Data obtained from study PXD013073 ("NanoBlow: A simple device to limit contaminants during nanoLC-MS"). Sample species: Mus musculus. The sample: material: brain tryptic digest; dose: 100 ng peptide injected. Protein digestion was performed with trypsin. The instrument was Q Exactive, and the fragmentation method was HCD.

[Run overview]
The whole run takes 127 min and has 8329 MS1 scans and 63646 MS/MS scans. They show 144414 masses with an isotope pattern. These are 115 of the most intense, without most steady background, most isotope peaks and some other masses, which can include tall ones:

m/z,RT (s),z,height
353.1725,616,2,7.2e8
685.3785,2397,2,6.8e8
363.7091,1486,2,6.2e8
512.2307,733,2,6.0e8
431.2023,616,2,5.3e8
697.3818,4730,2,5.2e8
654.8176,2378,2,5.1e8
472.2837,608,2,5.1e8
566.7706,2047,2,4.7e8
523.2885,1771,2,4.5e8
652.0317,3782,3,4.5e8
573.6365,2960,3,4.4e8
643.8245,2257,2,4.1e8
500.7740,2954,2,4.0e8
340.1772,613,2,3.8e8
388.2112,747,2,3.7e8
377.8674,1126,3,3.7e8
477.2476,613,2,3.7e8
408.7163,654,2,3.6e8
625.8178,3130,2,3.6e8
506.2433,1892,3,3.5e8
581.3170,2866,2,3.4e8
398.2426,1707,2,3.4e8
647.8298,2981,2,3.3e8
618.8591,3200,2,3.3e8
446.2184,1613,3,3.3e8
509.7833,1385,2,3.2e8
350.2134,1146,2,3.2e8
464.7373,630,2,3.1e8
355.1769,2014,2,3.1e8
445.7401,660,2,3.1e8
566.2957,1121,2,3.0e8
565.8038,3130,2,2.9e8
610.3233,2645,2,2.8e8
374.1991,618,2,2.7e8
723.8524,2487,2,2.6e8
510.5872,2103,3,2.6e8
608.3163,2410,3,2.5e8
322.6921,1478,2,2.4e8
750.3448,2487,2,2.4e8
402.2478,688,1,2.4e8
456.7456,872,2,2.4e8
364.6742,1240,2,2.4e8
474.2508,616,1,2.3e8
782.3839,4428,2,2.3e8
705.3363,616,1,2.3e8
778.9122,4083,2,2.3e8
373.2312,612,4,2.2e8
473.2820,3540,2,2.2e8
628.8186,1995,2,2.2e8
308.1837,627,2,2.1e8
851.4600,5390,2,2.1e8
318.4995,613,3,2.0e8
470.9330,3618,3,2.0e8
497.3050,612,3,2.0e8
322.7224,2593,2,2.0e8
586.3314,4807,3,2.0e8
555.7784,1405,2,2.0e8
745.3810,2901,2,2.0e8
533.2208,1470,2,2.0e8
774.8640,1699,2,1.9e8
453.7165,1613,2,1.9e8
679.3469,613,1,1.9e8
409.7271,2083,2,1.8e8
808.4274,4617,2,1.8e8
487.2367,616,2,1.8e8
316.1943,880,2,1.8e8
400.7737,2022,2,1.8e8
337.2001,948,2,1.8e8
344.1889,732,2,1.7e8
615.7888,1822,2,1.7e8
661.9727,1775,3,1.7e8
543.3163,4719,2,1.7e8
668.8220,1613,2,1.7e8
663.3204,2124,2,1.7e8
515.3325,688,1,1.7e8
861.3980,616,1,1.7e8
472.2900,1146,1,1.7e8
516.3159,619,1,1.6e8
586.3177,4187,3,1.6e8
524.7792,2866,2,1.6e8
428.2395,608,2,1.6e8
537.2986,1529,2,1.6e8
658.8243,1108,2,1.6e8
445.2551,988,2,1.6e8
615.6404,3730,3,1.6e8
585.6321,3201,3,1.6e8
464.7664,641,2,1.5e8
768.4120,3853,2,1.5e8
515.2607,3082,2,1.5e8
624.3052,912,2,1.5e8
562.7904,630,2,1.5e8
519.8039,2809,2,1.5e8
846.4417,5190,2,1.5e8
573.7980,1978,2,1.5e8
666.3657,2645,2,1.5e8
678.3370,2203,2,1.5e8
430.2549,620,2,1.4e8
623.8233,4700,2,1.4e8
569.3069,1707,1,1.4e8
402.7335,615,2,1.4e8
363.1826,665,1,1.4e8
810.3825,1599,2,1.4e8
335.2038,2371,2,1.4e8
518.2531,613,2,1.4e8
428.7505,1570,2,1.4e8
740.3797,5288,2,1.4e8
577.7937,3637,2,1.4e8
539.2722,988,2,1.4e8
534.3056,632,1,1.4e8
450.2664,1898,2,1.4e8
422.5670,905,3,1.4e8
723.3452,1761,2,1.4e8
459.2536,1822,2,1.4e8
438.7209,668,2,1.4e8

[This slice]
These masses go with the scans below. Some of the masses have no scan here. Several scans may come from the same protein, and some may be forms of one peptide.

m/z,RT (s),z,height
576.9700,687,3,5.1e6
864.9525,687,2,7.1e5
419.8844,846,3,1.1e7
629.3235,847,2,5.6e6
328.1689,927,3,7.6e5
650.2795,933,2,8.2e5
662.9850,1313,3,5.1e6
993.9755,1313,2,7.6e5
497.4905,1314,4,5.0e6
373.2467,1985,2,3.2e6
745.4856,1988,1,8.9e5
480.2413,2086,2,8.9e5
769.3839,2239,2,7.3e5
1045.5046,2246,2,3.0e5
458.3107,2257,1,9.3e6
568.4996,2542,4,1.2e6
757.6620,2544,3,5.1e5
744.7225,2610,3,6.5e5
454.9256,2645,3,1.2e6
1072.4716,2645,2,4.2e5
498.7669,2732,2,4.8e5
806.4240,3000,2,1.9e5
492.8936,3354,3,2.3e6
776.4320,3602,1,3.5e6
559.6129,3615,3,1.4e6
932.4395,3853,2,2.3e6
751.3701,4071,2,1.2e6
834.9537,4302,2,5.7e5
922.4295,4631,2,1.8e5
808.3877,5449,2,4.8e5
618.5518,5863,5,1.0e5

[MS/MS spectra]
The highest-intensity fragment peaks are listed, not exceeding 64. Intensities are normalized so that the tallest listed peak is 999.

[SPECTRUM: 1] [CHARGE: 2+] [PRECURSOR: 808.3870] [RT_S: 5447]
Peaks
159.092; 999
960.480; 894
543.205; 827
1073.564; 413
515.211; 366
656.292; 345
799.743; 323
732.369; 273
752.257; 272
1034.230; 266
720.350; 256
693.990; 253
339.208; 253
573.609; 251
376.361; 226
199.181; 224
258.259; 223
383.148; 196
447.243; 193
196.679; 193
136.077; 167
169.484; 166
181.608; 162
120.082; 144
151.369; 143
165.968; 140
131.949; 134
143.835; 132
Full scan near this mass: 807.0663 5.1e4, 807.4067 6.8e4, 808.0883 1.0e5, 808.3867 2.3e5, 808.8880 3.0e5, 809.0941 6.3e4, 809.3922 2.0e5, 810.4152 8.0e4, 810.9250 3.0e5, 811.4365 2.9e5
Top hit: THGC[+57.0215]SILPAEC[+57.0215]KSR
Assignment confidence: about even, 60%
From: Beta-defensin 33 (Defb33, Q30KN3), if the peptide is right
Fragment assignments:
m/z 960.480: y(8)
m/z 1073.564: y(9)
m/z 543.205: b(5)
m/z 656.292: b(6)

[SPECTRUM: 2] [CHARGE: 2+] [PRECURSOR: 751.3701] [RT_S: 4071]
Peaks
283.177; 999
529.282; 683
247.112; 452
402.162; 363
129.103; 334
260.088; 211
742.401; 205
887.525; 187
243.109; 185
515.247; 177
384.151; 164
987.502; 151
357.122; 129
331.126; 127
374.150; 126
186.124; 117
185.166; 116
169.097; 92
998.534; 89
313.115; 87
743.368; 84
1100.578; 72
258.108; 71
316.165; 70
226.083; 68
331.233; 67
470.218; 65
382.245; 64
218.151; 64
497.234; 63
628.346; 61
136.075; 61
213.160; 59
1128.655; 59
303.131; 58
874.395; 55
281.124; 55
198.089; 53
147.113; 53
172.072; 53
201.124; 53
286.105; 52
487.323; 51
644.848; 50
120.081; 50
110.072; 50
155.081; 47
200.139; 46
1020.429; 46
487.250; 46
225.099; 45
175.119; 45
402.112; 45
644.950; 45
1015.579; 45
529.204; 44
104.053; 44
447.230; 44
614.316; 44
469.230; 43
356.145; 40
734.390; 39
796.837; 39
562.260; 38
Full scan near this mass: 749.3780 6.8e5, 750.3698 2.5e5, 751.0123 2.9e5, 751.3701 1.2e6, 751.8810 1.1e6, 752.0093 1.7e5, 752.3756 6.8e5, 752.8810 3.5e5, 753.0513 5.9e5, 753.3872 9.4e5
Top hit: SGDAAIVEMVPGKPM
Assignment confidence: almost certain, 99%
From: Elongation factor 1-alpha 2 (Eef1a2, P62631)
Fragment assignments:
m/z 247.112: y(2)
m/z 529.282: y(5)
m/z 628.346: y(6)
m/z 987.502: y(9)
m/z 1100.578: y(10)
m/z 260.088: b(3)
m/z 331.126: b(4)
m/z 402.162: b(5)
m/z 515.247: b(6)
m/z 614.316: b(7)
m/z 874.395: b(9)
m/z 313.115: b(4)-H2O
m/z 384.151: b(5)-H2O
m/z 497.234: b(6)-H2O
m/z 303.131: a(4)
m/z 487.250: a(6)
m/z 258.108: int(DAA)
m/z 283.177: int(PGK)
m/z 382.245: int(VPGK)
m/z 104.053: immonium M

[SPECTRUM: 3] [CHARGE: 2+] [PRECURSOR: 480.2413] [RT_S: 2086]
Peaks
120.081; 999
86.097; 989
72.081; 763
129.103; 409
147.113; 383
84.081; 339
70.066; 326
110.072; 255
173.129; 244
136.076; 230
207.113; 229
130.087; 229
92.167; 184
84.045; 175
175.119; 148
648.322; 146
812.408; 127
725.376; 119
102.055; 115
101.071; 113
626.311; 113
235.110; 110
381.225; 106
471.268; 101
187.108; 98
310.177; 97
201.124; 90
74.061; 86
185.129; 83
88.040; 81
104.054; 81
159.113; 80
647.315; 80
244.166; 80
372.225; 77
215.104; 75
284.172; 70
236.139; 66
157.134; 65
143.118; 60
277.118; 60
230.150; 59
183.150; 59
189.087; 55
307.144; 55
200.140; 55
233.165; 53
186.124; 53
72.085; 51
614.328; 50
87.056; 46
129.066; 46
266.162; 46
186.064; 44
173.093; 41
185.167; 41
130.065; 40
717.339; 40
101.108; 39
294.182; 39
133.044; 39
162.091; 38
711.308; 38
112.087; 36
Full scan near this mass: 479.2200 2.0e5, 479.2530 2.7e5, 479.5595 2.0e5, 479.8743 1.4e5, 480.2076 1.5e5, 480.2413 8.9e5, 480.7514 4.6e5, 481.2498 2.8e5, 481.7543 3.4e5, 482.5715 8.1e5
Top hit: FSVNMPHK
Assignment confidence: almost certain, 99%
From: Protein kinase C epsilon type (Prkce, P16054)
Fragment assignments:
m/z 147.113: y(1)
m/z 284.172: y(2)
m/z 381.225: y(3)
m/z 626.311: y(5)
m/z 725.376: y(6)
m/z 812.408: y(7)
m/z 235.110: b(2)
m/z 129.103: y(1)-H2O
m/z 130.087: y(1)-NH3
m/z 266.162: y(2)-H2O
m/z 207.113: a(2)
m/z 159.113: int(SV-CO)
m/z 187.108: int(SV)
m/z 70.066: immonium P
m/z 72.081: immonium V
m/z 84.081: immonium K-NH3
m/z 87.056: immonium N
m/z 101.108: immonium K
m/z 104.054: immonium M
m/z 110.072: immonium H
m/z 120.081: immonium F

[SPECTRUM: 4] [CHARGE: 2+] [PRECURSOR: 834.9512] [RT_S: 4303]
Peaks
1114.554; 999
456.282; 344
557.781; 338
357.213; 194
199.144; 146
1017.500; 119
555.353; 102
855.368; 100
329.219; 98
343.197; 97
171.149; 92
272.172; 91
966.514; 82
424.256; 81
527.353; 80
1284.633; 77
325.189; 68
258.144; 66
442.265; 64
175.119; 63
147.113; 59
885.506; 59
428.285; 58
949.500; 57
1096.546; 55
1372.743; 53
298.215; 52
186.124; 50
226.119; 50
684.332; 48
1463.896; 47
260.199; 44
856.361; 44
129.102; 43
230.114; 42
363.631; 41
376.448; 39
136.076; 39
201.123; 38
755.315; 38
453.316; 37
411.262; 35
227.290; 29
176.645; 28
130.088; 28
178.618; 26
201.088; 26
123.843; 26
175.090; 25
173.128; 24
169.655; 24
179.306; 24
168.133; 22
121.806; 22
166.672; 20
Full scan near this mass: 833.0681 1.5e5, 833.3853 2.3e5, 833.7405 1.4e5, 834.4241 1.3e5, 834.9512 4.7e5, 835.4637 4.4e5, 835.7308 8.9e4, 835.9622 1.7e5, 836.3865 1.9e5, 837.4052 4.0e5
Top hit: VVVSGLPPSGSWQDLK
Assignment confidence: almost certain, 99%
From: Serine/arginine-rich splicing factor 1 (Srsf1, Q6PDM2)
Fragment assignments:
m/z 147.113: y(1)
m/z 260.199: y(2)
m/z 1017.500: y(9)
m/z 1114.554: y(10)
m/z 557.781: y(10) 2+
m/z 199.144: b(2)
m/z 298.215: b(3)
m/z 442.265: b(5)
m/z 555.353: b(6)
m/z 129.102: y(1)-H2O
m/z 130.088: y(1)-NH3
m/z 357.213: y(3)-H2O
m/z 1096.546: y(10)-H2O
m/z 424.256: b(5)-H2O
m/z 171.149: a(2)
m/z 527.353: a(6)
m/z 258.144: int(SGL)
m/z 343.197: int(VVSG)

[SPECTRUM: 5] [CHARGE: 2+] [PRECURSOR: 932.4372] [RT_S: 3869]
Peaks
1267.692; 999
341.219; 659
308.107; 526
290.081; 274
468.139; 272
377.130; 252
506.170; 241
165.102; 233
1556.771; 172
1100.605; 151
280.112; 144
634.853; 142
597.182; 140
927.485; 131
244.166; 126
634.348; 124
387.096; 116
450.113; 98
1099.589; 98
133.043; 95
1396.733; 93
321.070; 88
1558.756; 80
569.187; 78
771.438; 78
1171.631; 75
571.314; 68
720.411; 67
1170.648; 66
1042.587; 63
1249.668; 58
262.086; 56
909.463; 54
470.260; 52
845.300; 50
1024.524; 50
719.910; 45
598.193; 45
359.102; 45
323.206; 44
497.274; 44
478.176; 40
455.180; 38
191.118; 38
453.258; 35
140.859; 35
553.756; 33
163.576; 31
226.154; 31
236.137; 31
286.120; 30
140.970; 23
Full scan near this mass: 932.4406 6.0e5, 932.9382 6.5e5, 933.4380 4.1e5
Top hit: FC[+57.0215]C[+57.0215]EPAGGLTSLTEPPK
Assignment confidence: almost certain, 99%
From: NADH dehydrogenase [ubiquinone] flavoprotein 2, mitochondrial (Ndufv2, Q9D6J6)
Fragment assignments:
m/z 244.166: y(2)
m/z 341.219: y(3)
m/z 470.260: y(4)
m/z 571.314: y(5)
m/z 771.438: y(7)
m/z 1042.587: y(10)
m/z 1099.589: y(11)
m/z 1170.648: y(12)
m/z 1267.692: y(13)
m/z 634.348: y(13) 2+
m/z 1396.733: y(14)
m/z 1556.771: y(15)
m/z 308.107: b(2)
m/z 468.139: b(3)
m/z 597.182: b(4)
m/z 226.154: y(2)-H2O
m/z 323.206: y(3)-H2O
m/z 1249.668: y(13)-H2O
m/z 280.112: a(2)
m/z 569.187: a(4)
m/z 262.086: int(C[+57.0215]E-CO)
m/z 290.081: int(C[+57.0215]E)
m/z 321.070: int(C[+57.0215]C[+57.0215])
m/z 450.113: int(C[+57.0215]C[+57.0215]E)
m/z 497.274: int(PAGGLT)
m/z 133.043: immonium C(cam)
m/z 634.853: y(13) 2+ isotope

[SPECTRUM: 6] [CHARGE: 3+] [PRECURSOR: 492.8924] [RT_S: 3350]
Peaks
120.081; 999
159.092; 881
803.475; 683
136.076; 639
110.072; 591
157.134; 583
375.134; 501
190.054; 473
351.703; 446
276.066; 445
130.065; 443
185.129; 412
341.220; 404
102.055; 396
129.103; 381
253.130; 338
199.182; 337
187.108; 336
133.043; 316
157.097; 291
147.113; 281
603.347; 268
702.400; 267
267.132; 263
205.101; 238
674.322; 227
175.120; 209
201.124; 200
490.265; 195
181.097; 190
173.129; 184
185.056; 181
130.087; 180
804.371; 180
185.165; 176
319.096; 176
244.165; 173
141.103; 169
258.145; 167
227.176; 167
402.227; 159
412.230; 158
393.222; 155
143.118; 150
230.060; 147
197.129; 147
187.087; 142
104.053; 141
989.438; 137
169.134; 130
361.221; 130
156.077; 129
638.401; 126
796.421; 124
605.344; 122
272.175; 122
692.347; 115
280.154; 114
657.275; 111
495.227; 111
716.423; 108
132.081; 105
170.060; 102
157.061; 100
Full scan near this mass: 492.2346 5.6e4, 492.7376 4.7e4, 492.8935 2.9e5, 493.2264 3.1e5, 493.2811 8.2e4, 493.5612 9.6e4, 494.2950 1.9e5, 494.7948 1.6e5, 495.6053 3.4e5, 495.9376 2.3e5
Top hit: C[+57.0215]DVLWEDFHQK
Assignment confidence: almost certain, 99%
From: Amphiphysin (Amph, Q7TQF7)
Fragment assignments:
m/z 147.113: y(1)
m/z 412.230: y(3)
m/z 280.154: y(4) 2+
m/z 674.322: y(5)
m/z 989.438: y(7)
m/z 495.227: y(7) 2+
m/z 276.066: b(2)
m/z 375.134: b(3)
m/z 129.103: y(1)-H2O
m/z 130.087: y(1)-NH3
m/z 258.145: y(2)-NH3
m/z 657.275: b(10)-NH3 2+
m/z 133.043: a(1)
m/z 102.055: immonium E
m/z 110.072: immonium H
m/z 120.081: immonium F
m/z 159.092: immonium W

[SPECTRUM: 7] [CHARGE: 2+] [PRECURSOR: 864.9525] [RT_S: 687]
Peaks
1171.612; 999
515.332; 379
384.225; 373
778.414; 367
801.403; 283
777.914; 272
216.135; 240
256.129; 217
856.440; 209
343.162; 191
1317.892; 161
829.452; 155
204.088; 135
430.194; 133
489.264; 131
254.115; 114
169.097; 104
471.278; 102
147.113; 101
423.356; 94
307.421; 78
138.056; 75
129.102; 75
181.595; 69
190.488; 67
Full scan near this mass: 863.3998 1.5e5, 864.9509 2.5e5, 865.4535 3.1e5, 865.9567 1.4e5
Top hit: SSPASKPGSTPSRPSSAK
Assignment confidence: highly likely, 90%
From: Microtubule-associated protein RP/EB family member 2 (Mapre2, Q8R001)
Fragment assignments:
m/z 147.113: y(1)
m/z 489.264: y(5)
m/z 829.452: y(8)
m/z 1171.612: y(12)
m/z 777.914: y(16) 2+
m/z 343.162: b(4)
m/z 430.194: b(5)
m/z 129.102: y(1)-H2O
m/z 254.115: b(3)-H2O
m/z 856.440: parent-NH3 2+
m/z 169.097: int(PA)
m/z 216.135: int(SK)
m/z 256.129: int(SPA)
m/z 384.225: int(PASK)
m/z 778.414: y(16) 2+ isotope

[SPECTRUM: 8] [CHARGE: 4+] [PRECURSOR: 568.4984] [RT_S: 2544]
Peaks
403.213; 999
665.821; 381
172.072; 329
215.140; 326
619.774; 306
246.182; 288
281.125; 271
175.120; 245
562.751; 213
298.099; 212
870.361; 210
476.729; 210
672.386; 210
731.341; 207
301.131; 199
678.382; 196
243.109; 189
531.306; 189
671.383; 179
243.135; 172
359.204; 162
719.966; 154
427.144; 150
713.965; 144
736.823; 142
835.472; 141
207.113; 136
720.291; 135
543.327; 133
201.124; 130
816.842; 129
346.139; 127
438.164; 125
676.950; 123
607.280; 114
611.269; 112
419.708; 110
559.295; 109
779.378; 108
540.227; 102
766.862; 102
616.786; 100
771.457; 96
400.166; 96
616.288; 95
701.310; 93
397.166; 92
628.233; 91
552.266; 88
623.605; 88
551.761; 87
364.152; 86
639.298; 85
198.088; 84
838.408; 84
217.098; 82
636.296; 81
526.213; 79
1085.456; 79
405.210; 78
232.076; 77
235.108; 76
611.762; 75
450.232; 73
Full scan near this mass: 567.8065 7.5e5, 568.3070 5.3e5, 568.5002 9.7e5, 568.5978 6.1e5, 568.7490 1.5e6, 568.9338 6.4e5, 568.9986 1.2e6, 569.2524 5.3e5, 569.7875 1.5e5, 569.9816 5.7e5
Top hit: LEC[+57.0215]HVC[+57.0215]AYNGDNC[+57.0215]FKPMR
Assignment confidence: almost certain, 99%
From: Ly-6/neurotoxin-like protein 1 (Lynx1, P0DP60)
Fragment assignments:
m/z 175.120: y(1)
m/z 403.213: y(3)
m/z 531.306: y(4)
m/z 678.382: y(5)
m/z 838.408: y(6)
m/z 419.708: y(6) 2+
m/z 476.729: y(7) 2+
m/z 562.751: y(9) 2+
m/z 619.774: y(10) 2+
m/z 701.310: y(11) 2+
m/z 736.823: y(12) 2+
m/z 816.842: y(13) 2+
m/z 623.605: y(15) 3+
m/z 676.950: y(16) 3+
m/z 719.966: y(17) 3+
m/z 243.135: b(2)
m/z 540.227: b(4)
m/z 639.298: b(5)
m/z 400.166: b(6) 2+
m/z 870.361: b(7)
m/z 611.269: y(10)-NH3 2+
m/z 215.140: a(2)
m/z 172.072: int(NG)
m/z 207.113: int(AY-CO)
m/z 232.076: int(C[+57.0215]A)
m/z 235.108: int(AY)
m/z 298.099: int(C[+57.0215]H)
m/z 397.166: int(C[+57.0215]HV)
m/z 427.144: int(EC[+57.0215]H)
m/z 526.213: int(EC[+57.0215]HV)

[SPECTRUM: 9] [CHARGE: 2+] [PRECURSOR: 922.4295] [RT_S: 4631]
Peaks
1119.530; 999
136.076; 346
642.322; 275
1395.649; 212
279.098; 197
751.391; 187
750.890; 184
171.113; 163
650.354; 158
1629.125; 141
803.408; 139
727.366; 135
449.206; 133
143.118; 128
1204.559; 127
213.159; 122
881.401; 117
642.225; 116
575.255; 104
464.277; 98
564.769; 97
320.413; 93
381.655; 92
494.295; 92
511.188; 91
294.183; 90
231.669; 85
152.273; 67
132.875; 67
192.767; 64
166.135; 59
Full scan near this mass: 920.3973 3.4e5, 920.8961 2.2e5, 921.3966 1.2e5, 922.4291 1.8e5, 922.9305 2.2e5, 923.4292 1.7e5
Top hit: GLYDFEPENEGELGFK
Assignment confidence: highly likely, 90%
From: Endophilin-A3 (Sh3gl3, Q62421)
Fragment assignments:
m/z 294.183: y(2)
m/z 650.354: y(6)
m/z 1119.530: y(10)
m/z 1395.649: y(12)
m/z 171.113: b(2)
m/z 449.206: b(4)
m/z 143.118: a(2)
m/z 279.098: int(YD)
m/z 136.076: immonium Y

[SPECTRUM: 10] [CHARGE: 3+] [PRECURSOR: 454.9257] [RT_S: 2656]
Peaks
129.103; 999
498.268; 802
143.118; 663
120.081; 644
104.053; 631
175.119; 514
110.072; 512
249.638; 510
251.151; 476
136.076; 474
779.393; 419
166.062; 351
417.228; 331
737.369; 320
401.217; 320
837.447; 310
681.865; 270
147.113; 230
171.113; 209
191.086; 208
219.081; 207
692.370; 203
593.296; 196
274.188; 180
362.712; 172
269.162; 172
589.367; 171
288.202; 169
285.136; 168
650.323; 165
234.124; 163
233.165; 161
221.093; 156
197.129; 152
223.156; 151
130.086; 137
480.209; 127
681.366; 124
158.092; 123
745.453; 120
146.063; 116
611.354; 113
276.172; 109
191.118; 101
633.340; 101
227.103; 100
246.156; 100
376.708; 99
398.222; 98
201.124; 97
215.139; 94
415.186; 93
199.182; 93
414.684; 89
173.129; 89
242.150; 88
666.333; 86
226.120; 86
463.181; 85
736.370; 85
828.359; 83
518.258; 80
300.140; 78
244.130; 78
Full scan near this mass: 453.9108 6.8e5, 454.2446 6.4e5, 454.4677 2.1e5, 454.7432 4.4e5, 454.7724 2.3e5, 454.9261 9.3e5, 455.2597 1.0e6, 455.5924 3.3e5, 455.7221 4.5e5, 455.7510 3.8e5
Top hit: IHFKPELPPER
Assignment confidence: almost certain, 99%
From: Amine oxidase [flavin-containing] A (Maoa, Q64133)
Fragment assignments:
m/z 175.119: y(1)
m/z 401.217: y(3)
m/z 498.268: y(4)
m/z 249.638: y(4) 2+
m/z 611.354: y(5)
m/z 837.447: y(7)
m/z 417.228: y(10) 3+
m/z 251.151: b(2)
m/z 398.222: b(3)
m/z 376.708: b(6) 2+
m/z 158.092: y(1)-NH3
m/z 223.156: a(2)
m/z 110.072: immonium H
m/z 120.081: immonium F

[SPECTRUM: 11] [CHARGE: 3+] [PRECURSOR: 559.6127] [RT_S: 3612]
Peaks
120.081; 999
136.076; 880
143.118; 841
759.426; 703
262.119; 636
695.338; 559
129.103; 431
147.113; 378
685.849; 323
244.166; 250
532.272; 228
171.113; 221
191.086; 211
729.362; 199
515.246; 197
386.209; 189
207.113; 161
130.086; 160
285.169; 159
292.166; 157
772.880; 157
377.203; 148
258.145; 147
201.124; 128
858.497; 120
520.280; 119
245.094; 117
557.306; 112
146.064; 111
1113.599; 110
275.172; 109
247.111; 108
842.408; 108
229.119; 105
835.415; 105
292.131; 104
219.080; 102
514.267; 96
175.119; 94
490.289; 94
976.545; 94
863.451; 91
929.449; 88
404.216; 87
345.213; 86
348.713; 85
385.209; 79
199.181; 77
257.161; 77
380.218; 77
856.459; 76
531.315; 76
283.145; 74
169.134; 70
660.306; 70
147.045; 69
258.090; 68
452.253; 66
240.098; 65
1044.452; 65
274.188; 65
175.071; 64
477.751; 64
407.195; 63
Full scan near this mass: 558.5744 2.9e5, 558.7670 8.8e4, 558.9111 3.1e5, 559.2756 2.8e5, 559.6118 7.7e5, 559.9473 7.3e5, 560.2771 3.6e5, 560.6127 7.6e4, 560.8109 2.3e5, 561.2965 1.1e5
Top hit: YKDIIDSFYQEQK
Assignment confidence: almost certain, 99%
From: Long-chain-fatty-acid--CoA ligase ACSBG1 (Acsbg1, Q99PU5)
Fragment assignments:
m/z 147.113: y(1)
m/z 275.172: y(2)
m/z 404.216: y(3)
m/z 532.272: y(4)
m/z 695.338: y(5)
m/z 842.408: y(6)
m/z 929.449: y(7)
m/z 1044.452: y(8)
m/z 292.166: b(2)
m/z 407.195: b(3)
m/z 520.280: b(4)
m/z 835.415: b(7)
m/z 129.103: y(1)-H2O
m/z 130.086: y(1)-NH3
m/z 257.161: y(2)-H2O
m/z 258.145: y(2)-NH3
m/z 386.209: y(3)-H2O
m/z 514.267: y(4)-H2O
m/z 515.246: y(4)-NH3
m/z 120.081: immonium F
m/z 136.076: immonium Y

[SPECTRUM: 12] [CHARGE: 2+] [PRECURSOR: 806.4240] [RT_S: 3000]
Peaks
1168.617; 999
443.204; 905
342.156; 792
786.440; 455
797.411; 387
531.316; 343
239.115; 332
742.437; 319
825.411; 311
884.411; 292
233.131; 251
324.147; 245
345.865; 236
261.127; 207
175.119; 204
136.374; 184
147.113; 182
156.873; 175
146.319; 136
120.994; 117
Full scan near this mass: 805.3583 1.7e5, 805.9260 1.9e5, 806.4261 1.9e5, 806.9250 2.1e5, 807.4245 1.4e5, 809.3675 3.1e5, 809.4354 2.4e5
Top hit: not identified

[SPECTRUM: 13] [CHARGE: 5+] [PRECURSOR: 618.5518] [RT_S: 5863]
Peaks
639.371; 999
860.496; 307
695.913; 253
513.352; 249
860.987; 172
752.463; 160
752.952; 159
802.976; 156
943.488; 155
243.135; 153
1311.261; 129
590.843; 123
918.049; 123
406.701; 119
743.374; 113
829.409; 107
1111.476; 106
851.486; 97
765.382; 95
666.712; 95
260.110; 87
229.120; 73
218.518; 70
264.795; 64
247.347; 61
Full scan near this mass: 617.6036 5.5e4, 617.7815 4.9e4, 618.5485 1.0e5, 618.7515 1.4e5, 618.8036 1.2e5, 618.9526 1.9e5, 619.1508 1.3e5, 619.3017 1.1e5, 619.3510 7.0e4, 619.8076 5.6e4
Top hit: KEGNASGVSLLEALDTILPPTRPTDKPLR
Assignment confidence: highly likely, 90%
From: Elongation factor 1-alpha 2 (Eef1a2, P62631)
Fragment assignments:
m/z 513.352: y(4)
m/z 590.843: y(10) 2+
m/z 639.371: y(11) 2+
m/z 695.913: y(12) 2+
m/z 752.463: y(13) 2+
m/z 802.976: y(14) 2+
m/z 860.496: y(15) 2+
m/z 743.374: b(8)
m/z 943.488: b(10)
m/z 851.486: y(15)-H2O 2+
m/z 406.701: b(9)-H2O 2+
m/z 229.120: int(LD)
m/z 243.135: int(LE)

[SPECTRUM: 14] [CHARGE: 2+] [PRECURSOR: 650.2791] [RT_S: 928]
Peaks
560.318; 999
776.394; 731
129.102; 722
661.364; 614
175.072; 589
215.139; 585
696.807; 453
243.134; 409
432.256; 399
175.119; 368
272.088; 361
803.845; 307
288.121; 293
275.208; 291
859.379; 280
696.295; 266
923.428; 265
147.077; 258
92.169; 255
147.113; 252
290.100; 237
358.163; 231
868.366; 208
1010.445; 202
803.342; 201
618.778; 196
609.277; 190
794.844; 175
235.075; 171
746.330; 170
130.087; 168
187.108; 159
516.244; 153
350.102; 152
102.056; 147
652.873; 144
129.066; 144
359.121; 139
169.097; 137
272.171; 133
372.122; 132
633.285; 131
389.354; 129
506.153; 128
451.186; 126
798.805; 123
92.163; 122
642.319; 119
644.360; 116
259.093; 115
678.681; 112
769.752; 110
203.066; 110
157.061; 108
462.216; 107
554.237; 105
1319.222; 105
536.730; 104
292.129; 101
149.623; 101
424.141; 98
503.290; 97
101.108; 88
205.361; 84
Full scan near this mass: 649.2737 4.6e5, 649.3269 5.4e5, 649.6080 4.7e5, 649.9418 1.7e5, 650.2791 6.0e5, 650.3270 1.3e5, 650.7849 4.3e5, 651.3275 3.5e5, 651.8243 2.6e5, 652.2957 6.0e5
Top hit: SSDSM[+15.9949]DTGAGSIR
Assignment confidence: almost certain, 99%
From: ATPase inhibitor, mitochondrial (Atp5if1, O35143)
Fragment assignments:
m/z 175.119: y(1)
m/z 432.256: y(4)
m/z 503.290: y(5)
m/z 560.318: y(6)
m/z 661.364: y(7)
m/z 776.394: y(8)
m/z 923.428: y(9)
m/z 462.216: y(9) 2+
m/z 1010.445: y(10)
m/z 175.072: b(2)
m/z 290.100: b(3)
m/z 554.237: y(11)-H2O 2+
m/z 157.061: b(2)-H2O
m/z 272.088: b(3)-H2O
m/z 359.121: b(4)-H2O
m/z 506.153: b(5)-H2O
m/z 147.077: a(2)
m/z 350.102: int(DSM[+15.9949])

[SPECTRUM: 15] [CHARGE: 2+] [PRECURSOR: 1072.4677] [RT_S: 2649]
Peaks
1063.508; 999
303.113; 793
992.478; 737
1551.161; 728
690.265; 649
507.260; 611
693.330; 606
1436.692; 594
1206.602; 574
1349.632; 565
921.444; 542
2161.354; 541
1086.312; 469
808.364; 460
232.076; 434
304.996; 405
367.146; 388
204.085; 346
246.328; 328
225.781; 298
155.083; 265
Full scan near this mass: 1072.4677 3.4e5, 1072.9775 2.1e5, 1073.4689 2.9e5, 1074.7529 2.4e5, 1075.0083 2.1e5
Top hit: C[+57.0215]AASGSSSSGSAAAALDADC[+57.0215]SLK
Assignment confidence: highly likely, 90%
From: Lysophosphatidylserine lipase ABHD12 (Abhd12, Q99LR1)
Fragment assignments:
m/z 507.260: y(4)
m/z 693.330: y(6)
m/z 808.364: y(7)
m/z 921.444: y(8)
m/z 992.478: y(9)
m/z 1063.508: y(10)
m/z 1349.632: y(14)
m/z 1436.692: y(15)
m/z 232.076: b(2)
m/z 303.113: b(3)
m/z 690.265: b(8)-H2O
m/z 204.085: a(2)

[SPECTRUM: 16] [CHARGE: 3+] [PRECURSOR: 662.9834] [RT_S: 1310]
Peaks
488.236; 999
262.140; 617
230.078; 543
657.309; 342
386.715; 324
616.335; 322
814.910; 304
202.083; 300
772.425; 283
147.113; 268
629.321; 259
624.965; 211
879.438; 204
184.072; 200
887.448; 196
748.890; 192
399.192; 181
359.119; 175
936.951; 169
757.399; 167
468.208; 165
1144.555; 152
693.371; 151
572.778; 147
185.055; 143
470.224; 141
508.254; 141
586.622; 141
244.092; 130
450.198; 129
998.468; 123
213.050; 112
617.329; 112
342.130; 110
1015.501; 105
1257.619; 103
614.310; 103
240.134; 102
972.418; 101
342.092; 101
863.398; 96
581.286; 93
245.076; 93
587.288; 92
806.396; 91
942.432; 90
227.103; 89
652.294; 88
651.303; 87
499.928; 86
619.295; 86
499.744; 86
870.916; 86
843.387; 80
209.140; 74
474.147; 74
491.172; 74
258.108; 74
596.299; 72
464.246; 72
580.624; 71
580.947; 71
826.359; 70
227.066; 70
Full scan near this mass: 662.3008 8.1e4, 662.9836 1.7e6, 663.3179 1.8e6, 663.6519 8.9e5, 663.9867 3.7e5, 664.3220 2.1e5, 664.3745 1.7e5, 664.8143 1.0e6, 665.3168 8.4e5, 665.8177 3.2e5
Top hit: NDEDQKIEQDGVKPEDK
Assignment confidence: almost certain, 99%
From: Neuromodulin (Gap43, P06837)
Fragment assignments:
m/z 147.113: y(1)
m/z 262.140: y(2)
m/z 488.236: y(4)
m/z 616.335: y(5)
m/z 772.425: y(7)
m/z 386.715: y(7) 2+
m/z 887.448: y(8)
m/z 1015.501: y(9)
m/z 508.254: y(9) 2+
m/z 1144.555: y(10)
m/z 572.778: y(10) 2+
m/z 1257.619: y(11)
m/z 629.321: y(11) 2+
m/z 693.371: y(12) 2+
m/z 757.399: y(13) 2+
m/z 814.910: y(14) 2+
m/z 879.438: y(15) 2+
m/z 586.622: y(15) 3+
m/z 936.951: y(16) 2+
m/z 624.965: y(16) 3+
m/z 230.078: b(2)
m/z 359.119: b(3)
m/z 474.147: b(4)
m/z 843.387: b(7)
m/z 972.418: b(8)
m/z 863.398: b(15) 2+
m/z 470.224: y(4)-H2O
m/z 998.468: y(9)-NH3
m/z 499.744: y(9)-NH3 2+
m/z 748.890: y(13)-NH3 2+
m/z 806.396: y(14)-NH3 2+
m/z 870.916: y(15)-NH3 2+
m/z 213.050: b(2)-NH3
m/z 342.092: b(3)-NH3
m/z 826.359: b(7)-NH3
m/z 202.083: a(2)
m/z 657.309: parent-NH3 3+
m/z 227.066: int(DE-H2O)
m/z 227.103: int(PE)
m/z 244.092: int(DQ)
m/z 245.076: int(DE)
m/z 258.108: int(EQ)
m/z 342.130: int(PED)

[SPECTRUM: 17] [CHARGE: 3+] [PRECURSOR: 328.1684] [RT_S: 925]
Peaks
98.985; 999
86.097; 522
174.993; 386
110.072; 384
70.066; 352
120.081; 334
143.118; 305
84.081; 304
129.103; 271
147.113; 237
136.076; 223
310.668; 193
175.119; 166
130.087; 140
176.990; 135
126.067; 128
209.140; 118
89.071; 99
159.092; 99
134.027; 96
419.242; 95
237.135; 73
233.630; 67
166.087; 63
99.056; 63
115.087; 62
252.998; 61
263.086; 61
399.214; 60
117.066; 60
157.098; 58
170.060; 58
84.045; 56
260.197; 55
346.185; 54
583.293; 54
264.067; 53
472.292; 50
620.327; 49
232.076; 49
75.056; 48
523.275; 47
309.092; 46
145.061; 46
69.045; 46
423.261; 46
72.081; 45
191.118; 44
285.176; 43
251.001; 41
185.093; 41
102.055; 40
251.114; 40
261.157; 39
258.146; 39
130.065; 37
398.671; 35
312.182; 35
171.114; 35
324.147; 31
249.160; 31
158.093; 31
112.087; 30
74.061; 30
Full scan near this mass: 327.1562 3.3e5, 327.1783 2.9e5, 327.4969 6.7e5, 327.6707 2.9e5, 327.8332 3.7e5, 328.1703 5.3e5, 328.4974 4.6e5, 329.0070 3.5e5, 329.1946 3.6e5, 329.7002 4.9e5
Top hit: GSFAPGHGPR
Assignment confidence: almost certain, 99%
From: Transmembrane protein 160 (Tmem160, Q9D938)
Fragment assignments:
m/z 175.119: y(1)
m/z 233.630: y(4) 2+
m/z 523.275: y(5)
m/z 620.327: y(6)
m/z 310.668: y(6) 2+
m/z 346.185: y(7) 2+
m/z 145.061: b(2)
m/z 158.093: y(1)-NH3
m/z 117.066: a(2)
m/z 70.066: immonium P
m/z 110.072: immonium H
m/z 112.087: immonium R-NH3
m/z 120.081: immonium F

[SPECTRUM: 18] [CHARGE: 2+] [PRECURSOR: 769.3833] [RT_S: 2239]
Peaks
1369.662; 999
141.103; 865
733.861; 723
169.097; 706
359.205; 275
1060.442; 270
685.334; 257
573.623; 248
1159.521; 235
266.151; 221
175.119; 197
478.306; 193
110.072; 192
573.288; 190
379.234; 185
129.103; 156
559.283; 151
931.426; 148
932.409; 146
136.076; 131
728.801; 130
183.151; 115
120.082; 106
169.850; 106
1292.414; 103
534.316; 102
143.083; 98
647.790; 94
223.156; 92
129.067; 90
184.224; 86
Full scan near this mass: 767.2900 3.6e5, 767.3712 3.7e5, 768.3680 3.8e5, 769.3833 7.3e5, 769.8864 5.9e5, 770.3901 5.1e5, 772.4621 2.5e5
Top hit: APPLVENEEAEPSR
Assignment confidence: almost certain, 99%
From: PDZ domain-containing protein GIPC1 (Gipc1, Q9Z0G0)
Fragment assignments:
m/z 175.119: y(1)
m/z 359.205: y(3)
m/z 559.283: y(5)
m/z 931.426: y(8)
m/z 1060.442: y(9)
m/z 1159.521: y(10)
m/z 1369.662: y(12)
m/z 685.334: y(12) 2+
m/z 733.861: y(13) 2+
m/z 169.097: b(2)
m/z 266.151: b(3)
m/z 379.234: b(4)
m/z 478.306: b(5)
m/z 141.103: a(2)

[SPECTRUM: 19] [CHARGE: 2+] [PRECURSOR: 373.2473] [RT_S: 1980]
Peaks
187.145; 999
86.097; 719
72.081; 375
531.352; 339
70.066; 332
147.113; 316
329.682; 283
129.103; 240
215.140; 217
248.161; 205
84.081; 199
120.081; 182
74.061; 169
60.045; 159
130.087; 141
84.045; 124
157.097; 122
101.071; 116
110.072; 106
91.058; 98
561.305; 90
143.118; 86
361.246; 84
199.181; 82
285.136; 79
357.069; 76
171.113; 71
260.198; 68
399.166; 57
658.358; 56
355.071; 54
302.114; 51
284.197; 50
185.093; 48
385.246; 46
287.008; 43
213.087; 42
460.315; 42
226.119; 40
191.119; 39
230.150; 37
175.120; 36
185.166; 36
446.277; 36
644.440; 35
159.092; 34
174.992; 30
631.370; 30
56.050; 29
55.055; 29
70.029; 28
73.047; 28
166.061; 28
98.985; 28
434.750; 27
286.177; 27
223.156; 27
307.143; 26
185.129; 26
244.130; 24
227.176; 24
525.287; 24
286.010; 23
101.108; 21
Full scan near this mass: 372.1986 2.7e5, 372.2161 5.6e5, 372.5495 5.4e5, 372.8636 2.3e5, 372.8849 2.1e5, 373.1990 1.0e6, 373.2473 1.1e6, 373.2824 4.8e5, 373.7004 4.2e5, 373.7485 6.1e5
Top hit: TLAVITK
Assignment confidence: almost certain, 99%
From: Dynamin-1-like protein (Dnm1l, Q8K1M6)
Fragment assignments:
m/z 147.113: y(1)
m/z 248.161: y(2)
m/z 361.246: y(3)
m/z 460.315: y(4)
m/z 531.352: y(5)
m/z 644.440: y(6)
m/z 215.140: b(2)
m/z 286.177: b(3)
m/z 385.246: b(4)
m/z 129.103: y(1)-H2O
m/z 130.087: y(1)-NH3
m/z 230.150: y(2)-H2O
m/z 74.061: a(1)
m/z 187.145: a(2)
m/z 143.118: int(AV-CO)
m/z 171.113: int(AV)
m/z 185.129: int(LA)
m/z 284.197: int(LAV)
m/z 72.081: immonium V
m/z 84.081: immonium K-NH3
m/z 86.097: immonium L/I
m/z 101.108: immonium K

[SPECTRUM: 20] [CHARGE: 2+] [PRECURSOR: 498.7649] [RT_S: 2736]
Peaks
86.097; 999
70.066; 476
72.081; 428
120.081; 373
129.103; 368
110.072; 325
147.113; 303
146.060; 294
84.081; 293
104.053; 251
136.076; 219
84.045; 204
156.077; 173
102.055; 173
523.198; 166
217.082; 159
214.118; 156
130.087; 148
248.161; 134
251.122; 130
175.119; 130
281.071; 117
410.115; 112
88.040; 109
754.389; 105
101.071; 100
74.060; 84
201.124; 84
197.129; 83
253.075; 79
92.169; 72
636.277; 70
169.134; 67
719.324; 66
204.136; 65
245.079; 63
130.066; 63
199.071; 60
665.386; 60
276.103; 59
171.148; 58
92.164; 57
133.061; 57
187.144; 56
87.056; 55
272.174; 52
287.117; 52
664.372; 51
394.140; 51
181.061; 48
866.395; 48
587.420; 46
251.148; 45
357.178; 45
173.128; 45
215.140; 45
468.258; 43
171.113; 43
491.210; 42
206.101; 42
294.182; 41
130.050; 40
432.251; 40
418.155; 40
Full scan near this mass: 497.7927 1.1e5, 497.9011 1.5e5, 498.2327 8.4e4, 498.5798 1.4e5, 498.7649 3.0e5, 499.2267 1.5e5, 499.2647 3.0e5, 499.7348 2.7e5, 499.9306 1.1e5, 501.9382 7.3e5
Top hit: C[+39.9949]HELIITK
Assignment confidence: more likely than not, 75%
From: Protein kinase C epsilon type (Prkce, P16054), if the peptide is right
Fragment assignments:
m/z 147.113: y(1)
m/z 248.161: y(2)
m/z 281.071: b(2)
m/z 410.115: b(3)
m/z 523.198: b(4)
m/z 636.277: b(5)
m/z 129.103: y(1)-H2O
m/z 130.087: y(1)-NH3
m/z 253.075: a(2)
m/z 74.060: immonium T
m/z 84.045: immonium E-H2O
m/z 84.081: immonium K-NH3
m/z 86.097: immonium L/I
m/z 102.055: immonium E
m/z 110.072: immonium H

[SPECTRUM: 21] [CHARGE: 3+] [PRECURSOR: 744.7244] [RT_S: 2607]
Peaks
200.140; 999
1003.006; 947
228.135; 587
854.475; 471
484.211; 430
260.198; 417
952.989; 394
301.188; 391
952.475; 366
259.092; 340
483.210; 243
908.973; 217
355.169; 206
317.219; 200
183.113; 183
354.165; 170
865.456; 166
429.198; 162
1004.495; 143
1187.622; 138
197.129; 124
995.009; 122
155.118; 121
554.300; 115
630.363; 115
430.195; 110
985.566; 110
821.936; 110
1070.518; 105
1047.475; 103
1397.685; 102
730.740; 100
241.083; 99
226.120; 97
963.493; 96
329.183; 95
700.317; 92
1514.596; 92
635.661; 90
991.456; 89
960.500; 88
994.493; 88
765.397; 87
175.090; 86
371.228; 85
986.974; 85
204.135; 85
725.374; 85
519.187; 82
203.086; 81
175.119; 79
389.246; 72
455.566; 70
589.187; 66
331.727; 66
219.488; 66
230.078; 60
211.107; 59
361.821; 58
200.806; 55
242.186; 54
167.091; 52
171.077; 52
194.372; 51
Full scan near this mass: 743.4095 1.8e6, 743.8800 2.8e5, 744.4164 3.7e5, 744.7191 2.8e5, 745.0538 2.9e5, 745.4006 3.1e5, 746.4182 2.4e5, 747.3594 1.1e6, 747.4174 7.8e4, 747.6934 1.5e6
Top hit: NLTSSSLNDISDKPEKDQLK
Assignment confidence: highly likely, 90%
From: Electrogenic sodium bicarbonate cotransporter 1 (Slc4a4, O88343)
Fragment assignments:
m/z 260.198: y(2)
m/z 985.566: y(8)
m/z 1187.622: y(10)
m/z 765.397: y(13) 2+
m/z 821.936: y(14) 2+
m/z 865.456: y(15) 2+
m/z 908.973: y(16) 2+
m/z 952.475: y(17) 2+
m/z 1003.006: y(18) 2+
m/z 228.135: b(2)
m/z 329.183: b(3)
m/z 986.974: b(18) 2+
m/z 242.186: y(2)-H2O
m/z 371.228: y(3)-NH3
m/z 994.493: y(18)-NH3 2+
m/z 211.107: b(2)-NH3
m/z 200.140: a(2)
m/z 301.188: a(3)
m/z 230.078: int(ND)
m/z 430.195: int(SLND)

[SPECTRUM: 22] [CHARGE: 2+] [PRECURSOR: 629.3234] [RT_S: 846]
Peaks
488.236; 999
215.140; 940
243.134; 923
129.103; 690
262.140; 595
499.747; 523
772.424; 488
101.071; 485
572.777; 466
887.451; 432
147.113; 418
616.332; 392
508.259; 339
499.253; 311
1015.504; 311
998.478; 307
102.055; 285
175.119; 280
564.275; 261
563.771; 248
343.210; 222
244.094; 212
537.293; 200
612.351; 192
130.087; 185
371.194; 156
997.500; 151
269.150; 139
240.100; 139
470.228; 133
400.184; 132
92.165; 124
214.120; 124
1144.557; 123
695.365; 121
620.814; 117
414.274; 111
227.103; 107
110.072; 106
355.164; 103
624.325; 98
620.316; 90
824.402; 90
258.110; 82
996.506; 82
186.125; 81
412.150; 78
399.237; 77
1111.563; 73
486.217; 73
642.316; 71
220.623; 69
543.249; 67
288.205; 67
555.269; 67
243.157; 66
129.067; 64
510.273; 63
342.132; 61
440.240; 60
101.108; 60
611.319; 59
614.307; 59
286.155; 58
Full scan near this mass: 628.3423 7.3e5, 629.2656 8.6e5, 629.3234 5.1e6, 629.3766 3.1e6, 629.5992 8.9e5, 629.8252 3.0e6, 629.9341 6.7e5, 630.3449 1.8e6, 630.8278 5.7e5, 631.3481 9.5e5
Against scan 16, the neutral mass is about 729.30 Da lighter. Shared peaks include scan 16's y(4), y(5), y(7), y(8), y(9), y(9) 2+, y(10) and y(10) 2+.
Top hit: IEQDGVKPEDK
Assignment confidence: almost certain, 99%
From: Neuromodulin (Gap43, P06837)
Fragment assignments:
m/z 147.113: y(1)
m/z 262.140: y(2)
m/z 488.236: y(4)
m/z 616.332: y(5)
m/z 772.424: y(7)
m/z 887.451: y(8)
m/z 1015.504: y(9)
m/z 508.259: y(9) 2+
m/z 1144.557: y(10)
m/z 572.777: y(10) 2+
m/z 243.134: b(2)
m/z 371.194: b(3)
m/z 486.217: b(4)
m/z 543.249: b(5)
m/z 642.316: b(6)
m/z 996.506: b(9)
m/z 129.103: y(1)-H2O
m/z 130.087: y(1)-NH3
m/z 470.228: y(4)-H2O
m/z 997.500: y(9)-H2O
m/z 998.478: y(9)-NH3
m/z 499.253: y(9)-H2O 2+
m/z 499.747: y(9)-NH3 2+
m/z 563.771: y(10)-H2O 2+
m/z 564.275: y(10)-NH3 2+
m/z 215.140: a(2)
m/z 620.316: parent-H2O 2+
m/z 620.814: parent-NH3 2+
m/z 227.103: int(PE)
m/z 240.100: int(EQ-H2O)
m/z 244.094: int(QD)
m/z 258.110: int(EQ)
m/z 342.132: int(PED)
m/z 400.184: int(QDGV)
m/z 101.071: immonium Q
m/z 101.108: immonium K
m/z 102.055: immonium E

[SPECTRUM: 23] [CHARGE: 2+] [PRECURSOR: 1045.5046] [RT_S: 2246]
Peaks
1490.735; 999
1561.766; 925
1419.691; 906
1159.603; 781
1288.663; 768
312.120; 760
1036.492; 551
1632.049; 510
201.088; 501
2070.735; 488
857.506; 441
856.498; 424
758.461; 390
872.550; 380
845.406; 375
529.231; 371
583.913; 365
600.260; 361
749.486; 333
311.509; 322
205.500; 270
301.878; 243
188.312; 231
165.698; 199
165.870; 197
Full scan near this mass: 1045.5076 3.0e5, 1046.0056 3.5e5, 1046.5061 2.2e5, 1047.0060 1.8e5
Top hit: EAEAQAAMEANSEGSLTRPK
Assignment confidence: highly likely, 90%
From: Complexin-1 (Cplx1, P63040)
Fragment assignments:
m/z 758.461: y(7)
m/z 1159.603: y(11)
m/z 1288.663: y(12)
m/z 1419.691: y(13)
m/z 1490.735: y(14)
m/z 1561.766: y(15)
m/z 845.406: y(16) 2+
m/z 201.088: b(2)
m/z 529.231: b(5)
m/z 600.260: b(6)
m/z 312.120: b(3)-H2O
m/z 1036.492: parent-H2O 2+

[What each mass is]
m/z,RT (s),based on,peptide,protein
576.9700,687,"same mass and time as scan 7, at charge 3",SSPASKPGSTPSRPSSAK,Mapre2
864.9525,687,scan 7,SSPASKPGSTPSRPSSAK,Mapre2
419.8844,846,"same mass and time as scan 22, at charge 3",IEQDGVKPEDK,Gap43
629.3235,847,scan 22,IEQDGVKPEDK,Gap43
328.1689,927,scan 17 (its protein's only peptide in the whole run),GSFAPGHGPR,Tmem160 (rests on one peptide)
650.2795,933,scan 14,SSDSM[+15.9949]DTGAGSIR,Atp5if1
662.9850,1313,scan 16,NDEDQKIEQDGVKPEDK,Gap43
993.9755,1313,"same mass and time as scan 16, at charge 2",NDEDQKIEQDGVKPEDK,Gap43
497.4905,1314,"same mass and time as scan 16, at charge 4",NDEDQKIEQDGVKPEDK,Gap43
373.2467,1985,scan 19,TLAVITK,Dnm1l
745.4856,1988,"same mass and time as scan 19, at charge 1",TLAVITK,Dnm1l
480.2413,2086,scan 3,FSVNMPHK,Prkce
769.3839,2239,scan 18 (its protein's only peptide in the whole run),APPLVENEEAEPSR,Gipc1 (rests on one peptide)
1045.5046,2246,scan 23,EAEAQAAMEANSEGSLTRPK,Cplx1
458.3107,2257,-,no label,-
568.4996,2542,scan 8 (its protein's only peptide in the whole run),LEC[+57.0215]HVC[+57.0215]AYNGDNC[+57.0215]FKPMR,Lynx1 (rests on one peptide)
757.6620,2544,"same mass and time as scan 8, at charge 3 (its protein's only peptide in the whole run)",LEC[+57.0215]HVC[+57.0215]AYNGDNC[+57.0215]FKPMR,Lynx1 (rests on one peptide)
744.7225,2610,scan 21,NLTSSSLNDISDKPEKDQLK,Slc4a4
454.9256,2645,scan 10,IHFKPELPPER,Maoa
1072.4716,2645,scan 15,C[+57.0215]AASGSSSSGSAAAALDADC[+57.0215]SLK,Abhd12
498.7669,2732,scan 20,C[+39.9949]HELIITK (uncertain),"Prkce, if the peptide is right"
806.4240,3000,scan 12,no label,-
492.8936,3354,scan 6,C[+57.0215]DVLWEDFHQK,Amph
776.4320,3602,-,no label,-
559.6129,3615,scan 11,YKDIIDSFYQEQK,Acsbg1
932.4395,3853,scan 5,FC[+57.0215]C[+57.0215]EPAGGLTSLTEPPK,Ndufv2
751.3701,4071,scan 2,SGDAAIVEMVPGKPM,Eef1a2
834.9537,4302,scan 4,VVVSGLPPSGSWQDLK,Srsf1
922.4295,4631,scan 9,GLYDFEPENEGELGFK,Sh3gl3
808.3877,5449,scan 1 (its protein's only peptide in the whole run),THGC[+57.0215]SILPAEC[+57.0215]KSR (uncertain),"Defb33, if the peptide is right (rests on one peptide)"
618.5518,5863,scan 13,KEGNASGVSLLEALDTILPPTRPTDKPLR,Eef1a2

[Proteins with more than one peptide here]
- Scans 2 and 13: 2 peptides of Elongation factor 1-alpha 2 (Eef1a2, P62631). These scans cover residues 219-247 and 396-410 of its 463 residues.
- Scans 16 and 22: 2 peptides of Neuromodulin (Gap43, P06837). These scans cover residues 14-30 of its 227 residues.